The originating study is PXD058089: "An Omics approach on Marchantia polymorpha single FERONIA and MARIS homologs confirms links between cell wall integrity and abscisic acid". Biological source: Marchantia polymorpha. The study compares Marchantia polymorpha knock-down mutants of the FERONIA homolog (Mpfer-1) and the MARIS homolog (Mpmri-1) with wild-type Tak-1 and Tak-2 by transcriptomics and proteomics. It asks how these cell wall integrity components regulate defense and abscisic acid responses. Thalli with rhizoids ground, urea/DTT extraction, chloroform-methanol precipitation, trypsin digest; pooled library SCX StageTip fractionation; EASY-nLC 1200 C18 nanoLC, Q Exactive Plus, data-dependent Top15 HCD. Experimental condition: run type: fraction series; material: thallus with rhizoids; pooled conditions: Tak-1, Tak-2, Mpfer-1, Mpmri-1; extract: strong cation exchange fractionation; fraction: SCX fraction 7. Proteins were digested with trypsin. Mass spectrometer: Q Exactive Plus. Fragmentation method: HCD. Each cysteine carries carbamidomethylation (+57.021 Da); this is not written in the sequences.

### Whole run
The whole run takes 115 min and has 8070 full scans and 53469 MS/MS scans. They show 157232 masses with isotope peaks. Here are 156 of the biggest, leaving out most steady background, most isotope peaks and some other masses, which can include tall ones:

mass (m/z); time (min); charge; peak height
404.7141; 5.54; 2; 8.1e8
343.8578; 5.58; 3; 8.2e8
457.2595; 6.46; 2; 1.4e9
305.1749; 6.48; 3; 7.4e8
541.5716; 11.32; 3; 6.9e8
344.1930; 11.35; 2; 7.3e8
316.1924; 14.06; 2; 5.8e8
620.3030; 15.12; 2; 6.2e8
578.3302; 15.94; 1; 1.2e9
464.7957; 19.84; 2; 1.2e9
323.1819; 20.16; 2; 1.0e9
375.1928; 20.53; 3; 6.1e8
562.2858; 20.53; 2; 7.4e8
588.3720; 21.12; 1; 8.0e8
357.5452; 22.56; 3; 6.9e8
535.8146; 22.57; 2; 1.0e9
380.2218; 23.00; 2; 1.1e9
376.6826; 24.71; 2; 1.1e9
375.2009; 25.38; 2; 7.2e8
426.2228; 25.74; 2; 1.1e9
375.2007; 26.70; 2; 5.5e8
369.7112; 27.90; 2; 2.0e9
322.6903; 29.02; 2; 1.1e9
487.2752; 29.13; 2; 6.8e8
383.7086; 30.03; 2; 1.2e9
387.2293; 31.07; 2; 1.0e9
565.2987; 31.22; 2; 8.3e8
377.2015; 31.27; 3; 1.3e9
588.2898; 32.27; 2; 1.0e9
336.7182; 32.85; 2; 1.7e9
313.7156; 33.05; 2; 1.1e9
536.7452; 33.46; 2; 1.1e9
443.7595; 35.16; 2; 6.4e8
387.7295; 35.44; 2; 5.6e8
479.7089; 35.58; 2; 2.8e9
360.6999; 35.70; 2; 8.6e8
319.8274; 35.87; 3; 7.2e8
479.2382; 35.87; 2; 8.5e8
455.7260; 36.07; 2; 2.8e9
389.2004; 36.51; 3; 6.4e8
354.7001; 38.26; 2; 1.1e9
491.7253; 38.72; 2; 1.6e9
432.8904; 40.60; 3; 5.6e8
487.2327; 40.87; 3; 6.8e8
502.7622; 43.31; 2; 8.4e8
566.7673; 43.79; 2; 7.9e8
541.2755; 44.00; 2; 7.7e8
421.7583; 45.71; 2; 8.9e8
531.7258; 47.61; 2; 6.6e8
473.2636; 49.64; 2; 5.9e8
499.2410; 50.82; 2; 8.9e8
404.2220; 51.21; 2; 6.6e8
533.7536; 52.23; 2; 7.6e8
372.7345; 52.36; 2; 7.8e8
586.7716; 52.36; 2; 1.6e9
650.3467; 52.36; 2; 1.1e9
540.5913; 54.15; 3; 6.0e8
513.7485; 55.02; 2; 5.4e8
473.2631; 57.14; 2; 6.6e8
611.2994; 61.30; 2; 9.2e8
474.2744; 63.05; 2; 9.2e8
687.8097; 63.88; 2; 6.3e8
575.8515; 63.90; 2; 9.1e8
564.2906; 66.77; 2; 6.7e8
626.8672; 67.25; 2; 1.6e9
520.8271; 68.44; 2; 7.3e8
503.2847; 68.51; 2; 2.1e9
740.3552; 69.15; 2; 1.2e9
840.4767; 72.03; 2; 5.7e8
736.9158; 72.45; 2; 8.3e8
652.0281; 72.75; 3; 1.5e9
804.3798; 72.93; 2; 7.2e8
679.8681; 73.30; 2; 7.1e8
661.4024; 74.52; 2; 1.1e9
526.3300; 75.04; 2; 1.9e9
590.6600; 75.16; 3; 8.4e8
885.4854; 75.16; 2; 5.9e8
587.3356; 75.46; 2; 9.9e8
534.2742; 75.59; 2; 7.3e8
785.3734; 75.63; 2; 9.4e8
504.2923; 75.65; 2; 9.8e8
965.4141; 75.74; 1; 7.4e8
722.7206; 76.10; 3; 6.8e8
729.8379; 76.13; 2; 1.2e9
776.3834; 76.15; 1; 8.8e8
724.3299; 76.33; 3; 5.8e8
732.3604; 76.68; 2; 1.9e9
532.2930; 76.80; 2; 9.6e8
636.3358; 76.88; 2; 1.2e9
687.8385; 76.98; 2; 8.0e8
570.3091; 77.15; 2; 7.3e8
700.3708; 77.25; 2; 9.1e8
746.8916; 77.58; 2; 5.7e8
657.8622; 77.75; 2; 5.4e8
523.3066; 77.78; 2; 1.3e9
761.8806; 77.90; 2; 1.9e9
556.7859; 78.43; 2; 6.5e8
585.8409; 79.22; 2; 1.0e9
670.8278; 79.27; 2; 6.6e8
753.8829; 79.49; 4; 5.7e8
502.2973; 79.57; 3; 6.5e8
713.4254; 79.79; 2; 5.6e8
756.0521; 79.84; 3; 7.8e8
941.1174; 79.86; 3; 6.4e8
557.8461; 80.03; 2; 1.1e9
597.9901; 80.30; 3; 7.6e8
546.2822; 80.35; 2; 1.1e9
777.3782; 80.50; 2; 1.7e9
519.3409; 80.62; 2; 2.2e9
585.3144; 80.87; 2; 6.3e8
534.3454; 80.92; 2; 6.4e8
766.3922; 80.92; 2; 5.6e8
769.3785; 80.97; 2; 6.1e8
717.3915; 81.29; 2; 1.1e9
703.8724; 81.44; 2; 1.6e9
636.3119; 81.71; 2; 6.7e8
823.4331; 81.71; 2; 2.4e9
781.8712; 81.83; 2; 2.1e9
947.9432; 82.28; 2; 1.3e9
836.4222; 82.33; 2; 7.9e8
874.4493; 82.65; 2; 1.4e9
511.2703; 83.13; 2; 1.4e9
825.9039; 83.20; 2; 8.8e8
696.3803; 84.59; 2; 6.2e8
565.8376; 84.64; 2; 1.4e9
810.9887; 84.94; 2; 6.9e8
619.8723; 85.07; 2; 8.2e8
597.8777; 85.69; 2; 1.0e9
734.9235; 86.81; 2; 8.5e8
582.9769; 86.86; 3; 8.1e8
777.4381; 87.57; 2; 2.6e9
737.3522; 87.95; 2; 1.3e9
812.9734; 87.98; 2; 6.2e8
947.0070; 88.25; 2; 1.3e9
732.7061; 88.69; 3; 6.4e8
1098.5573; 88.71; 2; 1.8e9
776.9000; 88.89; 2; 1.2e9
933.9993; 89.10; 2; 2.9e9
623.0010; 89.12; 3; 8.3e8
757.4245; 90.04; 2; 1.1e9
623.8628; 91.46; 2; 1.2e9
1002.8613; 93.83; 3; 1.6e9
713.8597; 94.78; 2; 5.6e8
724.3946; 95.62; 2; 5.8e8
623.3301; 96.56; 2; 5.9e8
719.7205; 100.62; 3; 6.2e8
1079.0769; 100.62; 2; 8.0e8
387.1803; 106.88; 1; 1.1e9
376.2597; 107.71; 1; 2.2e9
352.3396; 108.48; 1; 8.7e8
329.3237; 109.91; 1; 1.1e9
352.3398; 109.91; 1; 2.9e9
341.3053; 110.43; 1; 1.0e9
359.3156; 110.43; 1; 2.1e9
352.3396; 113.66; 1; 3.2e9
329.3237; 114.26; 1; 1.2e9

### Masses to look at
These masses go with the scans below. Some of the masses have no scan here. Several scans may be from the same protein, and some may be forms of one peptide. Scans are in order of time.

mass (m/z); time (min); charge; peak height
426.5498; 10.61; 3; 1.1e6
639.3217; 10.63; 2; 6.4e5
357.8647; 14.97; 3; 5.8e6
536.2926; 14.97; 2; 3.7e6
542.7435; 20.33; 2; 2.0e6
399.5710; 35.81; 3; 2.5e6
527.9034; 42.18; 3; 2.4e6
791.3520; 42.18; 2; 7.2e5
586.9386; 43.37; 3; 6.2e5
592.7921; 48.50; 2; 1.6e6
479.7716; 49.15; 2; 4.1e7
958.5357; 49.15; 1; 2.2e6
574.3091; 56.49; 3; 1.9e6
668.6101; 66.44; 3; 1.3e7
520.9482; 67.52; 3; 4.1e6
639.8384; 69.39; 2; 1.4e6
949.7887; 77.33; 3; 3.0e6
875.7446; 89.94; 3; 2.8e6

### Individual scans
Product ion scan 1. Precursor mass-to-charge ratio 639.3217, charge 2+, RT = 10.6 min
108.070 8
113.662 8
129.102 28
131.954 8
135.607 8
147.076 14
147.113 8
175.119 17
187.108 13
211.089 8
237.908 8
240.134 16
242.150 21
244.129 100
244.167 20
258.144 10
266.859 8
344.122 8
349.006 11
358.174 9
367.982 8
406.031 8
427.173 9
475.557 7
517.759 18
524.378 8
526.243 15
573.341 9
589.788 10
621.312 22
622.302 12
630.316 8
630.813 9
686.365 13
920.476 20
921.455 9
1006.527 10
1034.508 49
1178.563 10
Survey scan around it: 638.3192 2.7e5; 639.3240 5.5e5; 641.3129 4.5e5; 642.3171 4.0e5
Likeliest peptide: VSAANSRPHNPQ
Probability: 99%
From: pyruvate decarboxylase (AXG93_488s1160, A0A176W4U7)
Peak annotations: 147.076 (y1 +Q); 244.129 (y2 +P); 358.174 (y3 +N); 1178.563 (y11); 589.788 (y11(2+)); 187.108 (b2 +VS); 258.144 (b3 +A); 686.365 (b7); 920.476 (b9 +PH); 1034.508 (b10 +N); 517.759 (b10(2+)); 240.134 (b3-18); 630.316 (parent-18(2+)); 630.813 (parent-17(2+))

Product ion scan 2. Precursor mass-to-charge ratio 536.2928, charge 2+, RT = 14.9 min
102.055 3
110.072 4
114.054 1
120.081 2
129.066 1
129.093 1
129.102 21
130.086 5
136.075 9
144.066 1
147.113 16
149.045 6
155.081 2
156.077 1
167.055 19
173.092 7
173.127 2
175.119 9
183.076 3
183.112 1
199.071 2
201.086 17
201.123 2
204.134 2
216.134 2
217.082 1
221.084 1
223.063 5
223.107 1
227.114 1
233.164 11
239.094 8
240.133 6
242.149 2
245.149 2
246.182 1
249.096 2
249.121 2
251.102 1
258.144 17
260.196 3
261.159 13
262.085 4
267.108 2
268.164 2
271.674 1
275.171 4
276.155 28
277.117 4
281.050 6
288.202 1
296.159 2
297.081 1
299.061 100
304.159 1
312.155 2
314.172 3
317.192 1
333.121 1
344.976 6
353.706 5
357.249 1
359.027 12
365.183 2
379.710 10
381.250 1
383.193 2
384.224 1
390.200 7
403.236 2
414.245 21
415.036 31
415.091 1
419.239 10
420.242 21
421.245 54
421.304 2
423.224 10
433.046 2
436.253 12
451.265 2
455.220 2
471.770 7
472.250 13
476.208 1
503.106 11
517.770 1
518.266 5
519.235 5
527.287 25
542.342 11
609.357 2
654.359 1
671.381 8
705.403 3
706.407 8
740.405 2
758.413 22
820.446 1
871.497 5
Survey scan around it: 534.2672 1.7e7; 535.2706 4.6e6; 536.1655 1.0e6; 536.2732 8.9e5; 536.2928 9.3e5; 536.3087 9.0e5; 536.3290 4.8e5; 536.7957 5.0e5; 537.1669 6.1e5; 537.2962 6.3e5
Likeliest peptide: EALSEKPAAR
Probability: 99%
From: Pre-mRNA-splicing factor SLU7 (Mp_1g12350, A0AAF6APC5)
Peak annotations: 175.119 (y1 +R); 317.192 (y3 +AA); 414.245 (y4 +P); 542.342 (y5 +K); 271.674 (y5(2+)); 671.381 (y6 +E); 758.413 (y7 +S); 379.710 (y7(2+)); 871.497 (y8 +L); 436.253 (y8(2+)); 471.770 (y9(2+) +A); 201.086 (b2 +EA); 314.172 (b3 +L); 654.359 (y6-17); 740.405 (y7-18); 183.076 (b2-18); 296.159 (b3-18); 383.193 (b4-18); 102.055 (a1); 173.092 (a2); 527.287 (parent-18(2+)); 240.133 (internal PAA)

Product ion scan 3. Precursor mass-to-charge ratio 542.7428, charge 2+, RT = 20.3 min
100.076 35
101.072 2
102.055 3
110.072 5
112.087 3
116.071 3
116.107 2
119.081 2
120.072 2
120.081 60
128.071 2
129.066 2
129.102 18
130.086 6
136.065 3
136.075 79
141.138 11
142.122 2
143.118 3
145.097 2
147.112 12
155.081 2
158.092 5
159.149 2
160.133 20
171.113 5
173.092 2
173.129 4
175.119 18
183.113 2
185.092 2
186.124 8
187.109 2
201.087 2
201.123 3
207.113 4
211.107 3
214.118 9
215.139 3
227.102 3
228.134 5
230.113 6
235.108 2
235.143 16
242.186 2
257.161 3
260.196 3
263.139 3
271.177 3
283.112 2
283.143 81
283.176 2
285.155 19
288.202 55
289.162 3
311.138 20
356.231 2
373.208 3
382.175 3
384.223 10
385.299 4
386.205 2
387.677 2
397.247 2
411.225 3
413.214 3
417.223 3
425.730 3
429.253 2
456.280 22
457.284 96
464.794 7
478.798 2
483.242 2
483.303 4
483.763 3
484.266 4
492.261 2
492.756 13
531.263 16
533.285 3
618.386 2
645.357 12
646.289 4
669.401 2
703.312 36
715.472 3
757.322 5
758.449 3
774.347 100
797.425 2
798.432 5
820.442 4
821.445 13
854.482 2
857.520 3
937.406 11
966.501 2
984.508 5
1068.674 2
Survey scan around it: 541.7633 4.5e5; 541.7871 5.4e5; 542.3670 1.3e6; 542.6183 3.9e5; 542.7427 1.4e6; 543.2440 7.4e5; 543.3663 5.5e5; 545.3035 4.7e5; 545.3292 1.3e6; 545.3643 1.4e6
Likeliest peptide: FYAGDNQNR
Probability: 99%
From: Pre-mRNA-splicing factor SLU7 (Mp_1g12350, A0AAF6APC5)
Peak annotations: 175.119 (y1 +R); 289.162 (y2 +N); 417.223 (y3 +Q); 531.263 (y4 +N); 646.289 (y5 +D); 703.312 (y6 +G); 774.347 (y7 +A); 387.677 (y7(2+)); 937.406 (y8 +Y); 311.138 (b2 +FY); 382.175 (b3 +A); 158.092 (y1-17); 757.322 (y7-17); 283.143 (a2); 129.066 (internal AG); 207.113 (internal YA-28); 235.108 (internal YA); 101.072 (Imm-Q); 112.087 (Imm-R-17); 120.081 (Imm-F); 136.075 (Imm-Y)

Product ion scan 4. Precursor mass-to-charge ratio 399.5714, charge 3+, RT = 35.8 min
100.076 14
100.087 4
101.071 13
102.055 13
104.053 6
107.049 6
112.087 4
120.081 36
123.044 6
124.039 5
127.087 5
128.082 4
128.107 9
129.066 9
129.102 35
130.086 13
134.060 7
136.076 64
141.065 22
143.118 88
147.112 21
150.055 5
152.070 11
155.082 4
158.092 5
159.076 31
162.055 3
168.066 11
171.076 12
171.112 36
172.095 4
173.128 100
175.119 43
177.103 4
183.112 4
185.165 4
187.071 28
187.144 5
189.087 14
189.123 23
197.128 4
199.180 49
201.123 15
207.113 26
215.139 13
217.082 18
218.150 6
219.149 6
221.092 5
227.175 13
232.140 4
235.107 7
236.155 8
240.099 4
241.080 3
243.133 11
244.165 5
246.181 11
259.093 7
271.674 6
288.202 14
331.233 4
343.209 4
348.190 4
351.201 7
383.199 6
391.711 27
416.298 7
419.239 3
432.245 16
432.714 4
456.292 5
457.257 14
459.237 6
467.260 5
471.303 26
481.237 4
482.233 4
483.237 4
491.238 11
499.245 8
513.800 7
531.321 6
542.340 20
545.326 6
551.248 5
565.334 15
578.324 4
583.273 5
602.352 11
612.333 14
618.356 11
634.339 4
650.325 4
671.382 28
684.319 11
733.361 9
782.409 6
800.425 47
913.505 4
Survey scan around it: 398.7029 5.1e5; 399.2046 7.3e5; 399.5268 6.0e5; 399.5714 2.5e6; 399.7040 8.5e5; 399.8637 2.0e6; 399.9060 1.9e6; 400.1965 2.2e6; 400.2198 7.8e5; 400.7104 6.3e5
Likeliest peptide: AVLIEEAPAKR
Probability: 99%
From: CobQ/CobB/MinD/ParA nucleotide binding domain-containing protein (AXG93_4363s1030, A0A176W2N6)
Peak annotations: 175.119 (y1 +R); 471.303 (y4 +PAK); 236.155 (y4(2+)); 542.340 (y5 +A); 271.674 (y5(2+)); 671.382 (y6 +E); 800.425 (y7 +E); 913.505 (y8 +I); 457.257 (y8(2+)); 513.800 (y9(2+) +L); 171.112 (b2 +AV); 158.092 (y1-17); 782.409 (y7-18); 391.711 (y7-18(2+)); 143.118 (a2); 102.055 (Imm-E); 112.087 (Imm-R-17)

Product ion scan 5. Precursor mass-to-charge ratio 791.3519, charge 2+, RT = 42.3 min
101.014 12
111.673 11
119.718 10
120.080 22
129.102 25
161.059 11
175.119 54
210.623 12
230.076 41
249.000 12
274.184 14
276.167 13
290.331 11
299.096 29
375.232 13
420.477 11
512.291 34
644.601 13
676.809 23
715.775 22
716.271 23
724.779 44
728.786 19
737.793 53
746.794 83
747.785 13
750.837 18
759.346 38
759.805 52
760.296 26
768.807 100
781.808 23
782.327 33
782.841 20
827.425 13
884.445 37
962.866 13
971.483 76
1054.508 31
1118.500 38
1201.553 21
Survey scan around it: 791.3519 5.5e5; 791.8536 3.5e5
Likeliest peptide: NDSFM(+15.99)SGSLDHTVR
Probability: 99%
From: Uncharacterized protein (AXG93_4022s1070, A0A176W0W4)
Peak annotations: 175.119 (y1 +R); 274.184 (y2 +V); 375.232 (y3 +T); 512.291 (y4 +H); 827.425 (y7 +SLD); 884.445 (y8 +G); 971.483 (y9 +S); 1118.500 (y10 +M(+15.99)); 676.809 (y12(2+) +SF); 230.076 (b2 +ND); 299.096 (b3-18); 759.346 (parent-64(2+)); 782.327 (parent-18(2+)); 782.841 (parent-17(2+)); 120.080 (Imm-F)

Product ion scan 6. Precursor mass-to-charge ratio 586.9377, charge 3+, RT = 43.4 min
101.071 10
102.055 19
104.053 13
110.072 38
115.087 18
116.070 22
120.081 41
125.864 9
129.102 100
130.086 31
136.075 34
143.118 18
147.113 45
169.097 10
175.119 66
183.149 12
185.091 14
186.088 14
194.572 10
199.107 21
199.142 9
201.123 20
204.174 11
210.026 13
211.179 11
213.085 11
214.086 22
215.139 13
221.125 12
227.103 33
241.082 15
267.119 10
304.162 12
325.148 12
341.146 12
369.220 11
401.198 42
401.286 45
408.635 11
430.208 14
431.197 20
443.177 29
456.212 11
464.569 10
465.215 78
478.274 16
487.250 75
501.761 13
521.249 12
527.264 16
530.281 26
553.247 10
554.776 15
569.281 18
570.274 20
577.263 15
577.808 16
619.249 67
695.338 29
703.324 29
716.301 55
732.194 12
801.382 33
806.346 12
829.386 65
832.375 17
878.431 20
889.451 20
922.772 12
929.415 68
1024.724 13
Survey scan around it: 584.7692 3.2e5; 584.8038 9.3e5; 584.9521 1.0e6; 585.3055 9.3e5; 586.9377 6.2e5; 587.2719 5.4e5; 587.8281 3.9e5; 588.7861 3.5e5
Likeliest peptide: SMREDPLPETDPNEK isolated at M+1
Probability: 99%
From: Pre-mRNA-splicing factor SLU7 (Mp_1g12350, A0AAF6APC5)
Peak annotations: 147.113 (y1 +K); 487.250 (y4 +PNE); 703.324 (y6 +TD); 929.415 (y8 +PE); 465.215 (y8(2+)); 619.249 (b5); 716.301 (b6 +P); 829.386 (b7 +L); 806.346 (b14(2+)); 129.102 (y1-18); 130.086 (y1-17); 456.212 (y8-18(2+)); 341.146 (internal PNE); 443.177 (internal PETD); 102.055 (Imm-E); 104.053 (Imm-M)

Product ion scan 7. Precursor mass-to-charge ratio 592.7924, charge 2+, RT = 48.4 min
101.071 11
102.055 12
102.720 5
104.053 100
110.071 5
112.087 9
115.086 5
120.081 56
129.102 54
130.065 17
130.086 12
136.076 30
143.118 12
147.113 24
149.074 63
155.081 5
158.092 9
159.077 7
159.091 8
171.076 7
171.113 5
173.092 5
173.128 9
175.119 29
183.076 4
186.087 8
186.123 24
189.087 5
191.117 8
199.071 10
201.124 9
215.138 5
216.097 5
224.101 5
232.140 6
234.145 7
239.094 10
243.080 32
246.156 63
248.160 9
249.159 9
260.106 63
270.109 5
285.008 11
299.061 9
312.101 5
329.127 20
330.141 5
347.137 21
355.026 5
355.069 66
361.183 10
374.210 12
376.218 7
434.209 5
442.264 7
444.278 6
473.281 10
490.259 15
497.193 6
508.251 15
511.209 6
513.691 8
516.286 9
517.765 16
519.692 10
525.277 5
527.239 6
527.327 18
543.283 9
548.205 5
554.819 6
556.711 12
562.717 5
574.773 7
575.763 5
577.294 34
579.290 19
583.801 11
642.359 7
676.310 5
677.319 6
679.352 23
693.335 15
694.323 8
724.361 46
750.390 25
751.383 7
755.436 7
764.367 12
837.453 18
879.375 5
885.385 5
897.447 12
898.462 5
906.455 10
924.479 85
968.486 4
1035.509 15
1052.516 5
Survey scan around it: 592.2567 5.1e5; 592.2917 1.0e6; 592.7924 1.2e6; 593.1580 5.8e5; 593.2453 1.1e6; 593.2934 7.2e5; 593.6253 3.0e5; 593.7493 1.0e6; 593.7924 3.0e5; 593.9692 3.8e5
Likeliest peptide: MQSLFSNQTK isolated at M+1
Probability: 90%
From: Small ribosomal subunit protein uS3m (RPS3, P26865)
Peak annotations: 147.113 (y1 +K); 248.160 (y2 +T); 376.218 (y3 +Q); 490.259 (y4 +N); 577.294 (y5 +S); 724.361 (y6 +F); 837.453 (y7 +L); 924.479 (y8 +S); 260.106 (b2 +MQ); 347.137 (b3 +S); 694.323 (b6 +LFS); 129.102 (y1-18); 130.086 (y1-17); 1035.509 (y9-17); 517.765 (y9-18(2+)); 243.080 (b2-17); 329.127 (b3-18); 676.310 (b6-18); 330.141 (internal SNQ); 101.071 (Imm-Q); 104.053 (Imm-M); 120.081 (Imm-F); 677.319 (b6-18 13C)

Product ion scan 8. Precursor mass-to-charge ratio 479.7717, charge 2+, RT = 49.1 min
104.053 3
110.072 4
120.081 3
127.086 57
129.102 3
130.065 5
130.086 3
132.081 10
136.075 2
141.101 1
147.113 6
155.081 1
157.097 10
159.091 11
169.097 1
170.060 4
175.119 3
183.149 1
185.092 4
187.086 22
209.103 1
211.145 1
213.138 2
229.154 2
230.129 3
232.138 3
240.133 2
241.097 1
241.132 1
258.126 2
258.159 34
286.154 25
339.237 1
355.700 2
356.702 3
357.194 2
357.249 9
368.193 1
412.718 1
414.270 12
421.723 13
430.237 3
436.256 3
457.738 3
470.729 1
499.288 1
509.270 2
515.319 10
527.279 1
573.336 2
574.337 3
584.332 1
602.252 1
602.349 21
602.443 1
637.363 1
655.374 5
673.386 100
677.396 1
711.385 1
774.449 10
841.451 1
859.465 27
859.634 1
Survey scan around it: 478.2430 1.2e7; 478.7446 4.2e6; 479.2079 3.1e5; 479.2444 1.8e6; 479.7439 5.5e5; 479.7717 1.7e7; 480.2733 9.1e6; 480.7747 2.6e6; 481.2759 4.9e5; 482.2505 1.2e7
Likeliest peptide: VWASTGPLK
Probability: 99%
From: Uncharacterized protein (Mp_3g13600, A0AAF6B0G2)
Peak annotations: 147.113 (y1 +K); 357.249 (y3 +PL); 414.270 (y4 +G); 515.319 (y5 +T); 258.159 (y5(2+)); 602.349 (y6 +S); 673.386 (y7 +A); 859.465 (y8 +W); 430.237 (y8(2+)); 286.154 (b2 +VW); 357.194 (b3 +A); 129.102 (y1-18); 130.086 (y1-17); 339.237 (y3-18); 655.374 (y7-18); 841.451 (y8-18); 421.723 (y8-17(2+)); 127.086 (internal GP-28); 155.081 (internal GP); 183.149 (internal PL-28); 211.145 (internal PL); 159.091 (Imm-W)

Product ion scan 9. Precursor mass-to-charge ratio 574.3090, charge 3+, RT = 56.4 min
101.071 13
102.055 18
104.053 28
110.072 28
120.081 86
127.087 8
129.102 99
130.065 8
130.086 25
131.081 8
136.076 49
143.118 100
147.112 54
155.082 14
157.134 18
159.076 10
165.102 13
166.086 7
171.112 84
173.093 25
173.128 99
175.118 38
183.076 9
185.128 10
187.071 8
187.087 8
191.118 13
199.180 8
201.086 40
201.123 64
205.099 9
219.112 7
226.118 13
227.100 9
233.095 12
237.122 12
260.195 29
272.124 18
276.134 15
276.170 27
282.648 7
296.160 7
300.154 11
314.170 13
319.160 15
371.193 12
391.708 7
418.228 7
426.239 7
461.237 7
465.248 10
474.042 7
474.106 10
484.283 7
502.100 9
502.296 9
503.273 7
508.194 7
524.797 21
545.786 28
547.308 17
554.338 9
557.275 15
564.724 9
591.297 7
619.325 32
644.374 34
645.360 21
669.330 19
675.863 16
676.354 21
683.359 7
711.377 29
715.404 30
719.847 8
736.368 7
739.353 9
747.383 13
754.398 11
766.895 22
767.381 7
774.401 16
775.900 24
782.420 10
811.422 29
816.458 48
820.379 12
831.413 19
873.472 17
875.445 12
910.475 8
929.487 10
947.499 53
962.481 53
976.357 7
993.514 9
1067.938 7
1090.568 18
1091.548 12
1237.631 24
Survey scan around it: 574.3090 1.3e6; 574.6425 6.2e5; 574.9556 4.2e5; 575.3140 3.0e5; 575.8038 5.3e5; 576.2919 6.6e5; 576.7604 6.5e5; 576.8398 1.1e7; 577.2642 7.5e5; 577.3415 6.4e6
Likeliest peptide: no confident match

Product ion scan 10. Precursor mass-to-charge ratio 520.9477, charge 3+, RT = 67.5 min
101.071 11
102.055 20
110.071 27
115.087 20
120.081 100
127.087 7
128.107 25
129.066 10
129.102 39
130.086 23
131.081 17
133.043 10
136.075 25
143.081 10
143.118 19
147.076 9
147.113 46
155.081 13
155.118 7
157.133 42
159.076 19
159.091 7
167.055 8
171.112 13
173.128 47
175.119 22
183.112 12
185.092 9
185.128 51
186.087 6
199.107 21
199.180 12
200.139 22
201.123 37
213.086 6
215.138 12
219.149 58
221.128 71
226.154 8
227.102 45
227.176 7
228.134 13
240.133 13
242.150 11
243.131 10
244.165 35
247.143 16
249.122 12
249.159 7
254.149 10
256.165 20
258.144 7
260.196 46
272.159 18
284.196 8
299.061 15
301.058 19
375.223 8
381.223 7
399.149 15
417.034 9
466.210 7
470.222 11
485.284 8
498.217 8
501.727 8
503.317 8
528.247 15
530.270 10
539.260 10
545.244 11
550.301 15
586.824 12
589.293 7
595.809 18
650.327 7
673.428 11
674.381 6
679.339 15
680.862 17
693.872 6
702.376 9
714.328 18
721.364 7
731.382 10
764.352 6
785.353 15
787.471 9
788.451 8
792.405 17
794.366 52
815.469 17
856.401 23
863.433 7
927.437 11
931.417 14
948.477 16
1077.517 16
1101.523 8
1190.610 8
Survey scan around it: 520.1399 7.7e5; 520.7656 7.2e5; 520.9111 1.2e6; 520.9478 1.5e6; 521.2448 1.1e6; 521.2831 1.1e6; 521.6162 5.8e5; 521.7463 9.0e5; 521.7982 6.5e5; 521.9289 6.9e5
Likeliest peptide: VTGLLECDGIKDIK
Probability: 99%
From: CobQ/CobB/MinD/ParA nucleotide binding domain-containing protein (AXG93_4363s1030, A0A176W2N6)
Peak annotations: 147.113 (y1 +K); 260.196 (y2 +I); 375.223 (y3 +D); 503.317 (y4 +K); 673.428 (y6 +GI); 788.451 (y7 +D); 948.477 (y8 +C); 1077.517 (y9 +E); 539.260 (y9(2+)); 1190.610 (y10 +L); 595.809 (y10(2+)); 680.862 (y12(2+) +GL); 731.382 (y13(2+) +T); 201.123 (b2 +VT); 258.144 (b3 +G); 129.102 (y1-18); 130.086 (y1-17); 183.112 (b2-18); 240.133 (b3-18); 173.128 (a2); 254.149 (internal TGL-18); 272.159 (internal TGL); 284.196 (internal GLL); 102.055 (Imm-E); 133.043 (Imm-C(cam))

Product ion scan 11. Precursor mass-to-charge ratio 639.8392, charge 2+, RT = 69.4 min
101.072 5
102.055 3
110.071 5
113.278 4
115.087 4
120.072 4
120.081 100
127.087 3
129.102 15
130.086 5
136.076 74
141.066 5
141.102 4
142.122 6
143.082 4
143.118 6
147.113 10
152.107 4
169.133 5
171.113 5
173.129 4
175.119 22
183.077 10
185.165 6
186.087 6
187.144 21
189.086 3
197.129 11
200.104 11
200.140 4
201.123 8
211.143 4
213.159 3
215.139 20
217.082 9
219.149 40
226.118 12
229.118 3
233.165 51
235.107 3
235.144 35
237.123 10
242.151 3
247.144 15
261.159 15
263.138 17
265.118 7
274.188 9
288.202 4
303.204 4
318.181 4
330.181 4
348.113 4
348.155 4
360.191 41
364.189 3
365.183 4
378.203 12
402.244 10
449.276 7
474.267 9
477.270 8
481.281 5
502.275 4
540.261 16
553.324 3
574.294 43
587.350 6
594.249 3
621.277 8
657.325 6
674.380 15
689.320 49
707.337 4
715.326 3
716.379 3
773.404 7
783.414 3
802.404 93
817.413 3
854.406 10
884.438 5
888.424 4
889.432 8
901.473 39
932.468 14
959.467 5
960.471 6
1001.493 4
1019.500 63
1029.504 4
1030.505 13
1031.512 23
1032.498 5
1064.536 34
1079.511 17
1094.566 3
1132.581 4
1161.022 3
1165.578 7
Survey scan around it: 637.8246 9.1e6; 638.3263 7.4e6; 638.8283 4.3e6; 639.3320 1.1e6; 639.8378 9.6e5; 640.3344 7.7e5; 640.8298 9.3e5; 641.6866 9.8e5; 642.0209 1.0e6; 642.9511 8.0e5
Likeliest peptide: LTYVLDGDNIR
Probability: 99%
From: Adenylyl-sulfate kinase (Mp_1g18300, A0AAF6ARI1)
Peak annotations: 175.119 (y1 +R); 288.202 (y2 +I); 402.244 (y3 +N); 574.294 (y5 +GD); 689.320 (y6 +D); 802.404 (y7 +L); 901.473 (y8 +V); 1064.536 (y9 +Y); 1165.578 (y10 +T); 215.139 (b2 +LT); 378.203 (b3 +Y); 477.270 (b4 +V); 884.438 (y8-17); 197.129 (b2-18); 360.191 (b3-18); 187.144 (a2); 449.276 (a4); 364.189 (internal TYV); 136.076 (Imm-Y)
Probable co-eluting peptide: FLSEESIAEVR, charge 2, m/z 640.33; its peaks: 261.159 (b2); 274.188 (y2); 474.267 (y4); 587.350 (y5); 674.380 (y6); 932.468 (y8); 1019.500 (y9); 1132.581 (y10)

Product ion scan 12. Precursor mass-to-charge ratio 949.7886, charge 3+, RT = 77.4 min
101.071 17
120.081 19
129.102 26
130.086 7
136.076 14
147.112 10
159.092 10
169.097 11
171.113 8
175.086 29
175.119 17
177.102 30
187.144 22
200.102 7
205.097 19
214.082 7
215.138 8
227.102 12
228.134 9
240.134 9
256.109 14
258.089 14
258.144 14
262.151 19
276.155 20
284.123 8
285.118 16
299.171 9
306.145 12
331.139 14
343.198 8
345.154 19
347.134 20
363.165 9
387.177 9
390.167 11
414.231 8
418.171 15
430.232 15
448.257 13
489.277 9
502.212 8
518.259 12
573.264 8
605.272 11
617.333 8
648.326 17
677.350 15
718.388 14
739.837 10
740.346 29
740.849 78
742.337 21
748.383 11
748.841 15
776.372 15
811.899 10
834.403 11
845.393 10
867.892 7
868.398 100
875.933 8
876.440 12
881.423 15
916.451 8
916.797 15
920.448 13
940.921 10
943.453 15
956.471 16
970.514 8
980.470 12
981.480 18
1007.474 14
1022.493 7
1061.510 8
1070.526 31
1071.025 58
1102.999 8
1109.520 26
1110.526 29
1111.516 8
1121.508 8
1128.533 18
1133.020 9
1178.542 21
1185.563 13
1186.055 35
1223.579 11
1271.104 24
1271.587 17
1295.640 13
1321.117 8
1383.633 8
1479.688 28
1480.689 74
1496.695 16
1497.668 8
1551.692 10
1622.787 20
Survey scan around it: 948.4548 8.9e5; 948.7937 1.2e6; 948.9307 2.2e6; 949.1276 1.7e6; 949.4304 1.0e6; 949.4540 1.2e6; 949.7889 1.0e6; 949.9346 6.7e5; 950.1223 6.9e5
Likeliest peptide: GFTGIDDPYEKPETPEITIHDVDEK isolated at M+2
Probability: 99%
From: Adenylyl-sulfate kinase (Mp_1g18300, A0AAF6ARI1)
Peak annotations: 147.112 (y1 +K); 276.155 (y2 +E); 605.272 (y5 +DVD); 742.337 (y6 +H); 956.471 (y8 +TI); 1295.640 (y11 +PEI); 648.326 (y11(2+)); 1622.787 (y14 +PET); 811.899 (y14(2+)); 875.933 (y15(2+) +K); 1070.526 (y18(2+) +PYE); 1185.563 (y20(2+) +DD); 1321.117 (y23(2+) +TGI); 205.097 (b2 +GF); 306.145 (b3 +T); 363.165 (b4 +G); 1178.542 (b21(2+)); 129.102 (y1-18); 130.086 (y1-17); 258.144 (y2-18); 1061.510 (y18-18(2+)); 345.154 (b4-18); 573.264 (b6-18); 177.102 (a2); 943.453 (parent-17(3+)); 390.167 (internal PYE); 518.259 (internal PYEK); 120.081 (Imm-F); 136.076 (Imm-Y); 876.440 (y15(2+) 13C); 1071.025 (y18(2+) 13C); 1186.055 (y20(2+) 13C)

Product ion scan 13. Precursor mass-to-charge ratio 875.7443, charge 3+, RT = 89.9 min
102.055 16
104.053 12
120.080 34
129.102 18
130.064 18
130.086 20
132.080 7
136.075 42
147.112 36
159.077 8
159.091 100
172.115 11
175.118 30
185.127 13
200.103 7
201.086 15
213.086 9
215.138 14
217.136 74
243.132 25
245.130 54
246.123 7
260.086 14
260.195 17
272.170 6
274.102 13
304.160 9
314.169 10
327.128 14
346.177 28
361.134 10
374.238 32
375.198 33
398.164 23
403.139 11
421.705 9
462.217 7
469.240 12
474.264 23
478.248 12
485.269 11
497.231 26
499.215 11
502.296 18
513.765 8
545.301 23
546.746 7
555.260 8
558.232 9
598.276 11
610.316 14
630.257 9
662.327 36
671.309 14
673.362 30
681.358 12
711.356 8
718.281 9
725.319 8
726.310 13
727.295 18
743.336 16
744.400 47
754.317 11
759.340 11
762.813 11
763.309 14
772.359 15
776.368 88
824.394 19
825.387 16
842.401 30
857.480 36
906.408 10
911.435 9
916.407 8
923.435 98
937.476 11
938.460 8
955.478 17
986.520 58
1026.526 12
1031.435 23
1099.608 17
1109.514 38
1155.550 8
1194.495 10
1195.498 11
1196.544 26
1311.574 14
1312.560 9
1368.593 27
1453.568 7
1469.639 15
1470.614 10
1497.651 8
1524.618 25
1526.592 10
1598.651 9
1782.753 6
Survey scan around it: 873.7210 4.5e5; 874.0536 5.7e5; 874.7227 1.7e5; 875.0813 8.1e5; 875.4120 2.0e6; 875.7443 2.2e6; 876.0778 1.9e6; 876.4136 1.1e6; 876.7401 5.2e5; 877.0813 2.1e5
Likeliest peptide: MLTPDNAVLAETGDSWFNCQNLK isolated at M+1
Probability: 99%
From: pyruvate decarboxylase (AXG93_488s1160, A0A176W4U7)
Peak annotations: 147.112 (y1 +K); 260.195 (y2 +L); 374.238 (y3 +N); 502.296 (y4 +Q); 662.327 (y5 +C); 776.368 (y6 +N); 923.435 (y7 +F); 462.217 (y7(2+)); 1109.514 (y8 +W); 555.260 (y8(2+)); 1196.544 (y9 +S); 1311.574 (y10 +D); 1368.593 (y11 +G); 1469.639 (y12 +T); 245.130 (b2 +ML); 346.177 (b3 +T); 743.336 (b7); 842.401 (b8 +V); 955.478 (b9 +L); 1026.526 (b10 +A); 129.102 (y1-18); 130.086 (y1-17); 485.269 (y4-17); 759.340 (y6-17); 906.408 (y7-17); 546.746 (y8-17(2+)); 725.319 (b7-18); 726.310 (b7-17); 824.394 (b8-18); 937.476 (b9-18); 938.460 (b9-17); 217.136 (a2); 159.077 (internal TG); 185.127 (internal LA); 201.086 (internal AE); 213.086 (internal PD); 215.138 (internal LT); 260.086 (internal GDS); 274.102 (internal TGD); 314.169 (internal LAE); 327.128 (internal PDN); 361.134 (internal TGDS); 398.164 (internal PDNA); 403.139 (internal NCQ); 497.231 (internal PDNAV); 610.316 (internal PDNAVL); 102.055 (Imm-E); 104.053 (Imm-M); 120.080 (Imm-F); 159.091 (Imm-W)

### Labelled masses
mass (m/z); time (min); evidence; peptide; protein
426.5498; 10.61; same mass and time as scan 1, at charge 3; VSAANSRPHNPQ; pyruvate decarboxylase (A0A176W4U7)
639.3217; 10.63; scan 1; VSAANSRPHNPQ; pyruvate decarboxylase (A0A176W4U7)
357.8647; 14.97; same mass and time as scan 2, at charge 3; EALSEKPAAR; Pre-mRNA-splicing factor SLU7 (A0AAF6APC5)
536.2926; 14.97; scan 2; EALSEKPAAR; Pre-mRNA-splicing factor SLU7 (A0AAF6APC5)
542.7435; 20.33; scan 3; FYAGDNQNR; Pre-mRNA-splicing factor SLU7 (A0AAF6APC5)
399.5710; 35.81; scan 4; AVLIEEAPAKR; CobQ/CobB/MinD/ParA nucleotide binding domain-containing protein (A0A176W2N6)
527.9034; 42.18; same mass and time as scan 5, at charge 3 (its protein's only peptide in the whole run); NDSFM(+15.99)SGSLDHTVR; Uncharacterized protein (A0A176W0W4) (rests on one peptide)
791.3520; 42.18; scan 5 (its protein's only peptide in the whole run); NDSFM(+15.99)SGSLDHTVR; Uncharacterized protein (A0A176W0W4) (rests on one peptide)
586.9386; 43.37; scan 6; SMREDPLPETDPNEK isolated at M+1; Pre-mRNA-splicing factor SLU7 (A0AAF6APC5)
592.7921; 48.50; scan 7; MQSLFSNQTK isolated at M+1; RPS3
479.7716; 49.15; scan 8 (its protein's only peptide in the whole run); VWASTGPLK; Uncharacterized protein (A0AAF6B0G2) (rests on one peptide)
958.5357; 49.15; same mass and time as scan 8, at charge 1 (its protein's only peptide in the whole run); VWASTGPLK; Uncharacterized protein (A0AAF6B0G2) (rests on one peptide)
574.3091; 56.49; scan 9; unknown; -
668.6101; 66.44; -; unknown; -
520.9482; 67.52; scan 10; VTGLLECDGIKDIK; CobQ/CobB/MinD/ParA nucleotide binding domain-containing protein (A0A176W2N6)
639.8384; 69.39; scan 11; LTYVLDGDNIR; Adenylyl-sulfate kinase (A0AAF6ARI1)
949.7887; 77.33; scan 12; GFTGIDDPYEKPETPEITIHDVDEK isolated at M+2; Adenylyl-sulfate kinase (A0AAF6ARI1)
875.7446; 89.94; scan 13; MLTPDNAVLAETGDSWFNCQNLK isolated at M+1; pyruvate decarboxylase (A0A176W4U7)

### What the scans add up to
- Scans 1 and 13: 2 peptides of pyruvate decarboxylase (AXG93_488s1160, A0A176W4U7). These scans cover residues 434-456 and 609-620 of its 620 residues.
- Scans 2, 3 and 6: 3 peptides of Pre-mRNA-splicing factor SLU7 (Mp_1g12350, A0AAF6APC5). These scans cover residues 269-292 and 455-464 of its 540 residues.
- Scans 4 and 10: 2 peptides of CobQ/CobB/MinD/ParA nucleotide binding domain-containing protein (AXG93_4363s1030, A0A176W2N6). These scans cover residues 319-332 and 410-420 of its 428 residues.
- Scans 11 and 12: 2 peptides of Adenylyl-sulfate kinase (Mp_1g18300, A0AAF6ARI1). These scans cover residues 113-123 and 213-237 of its 262 residues.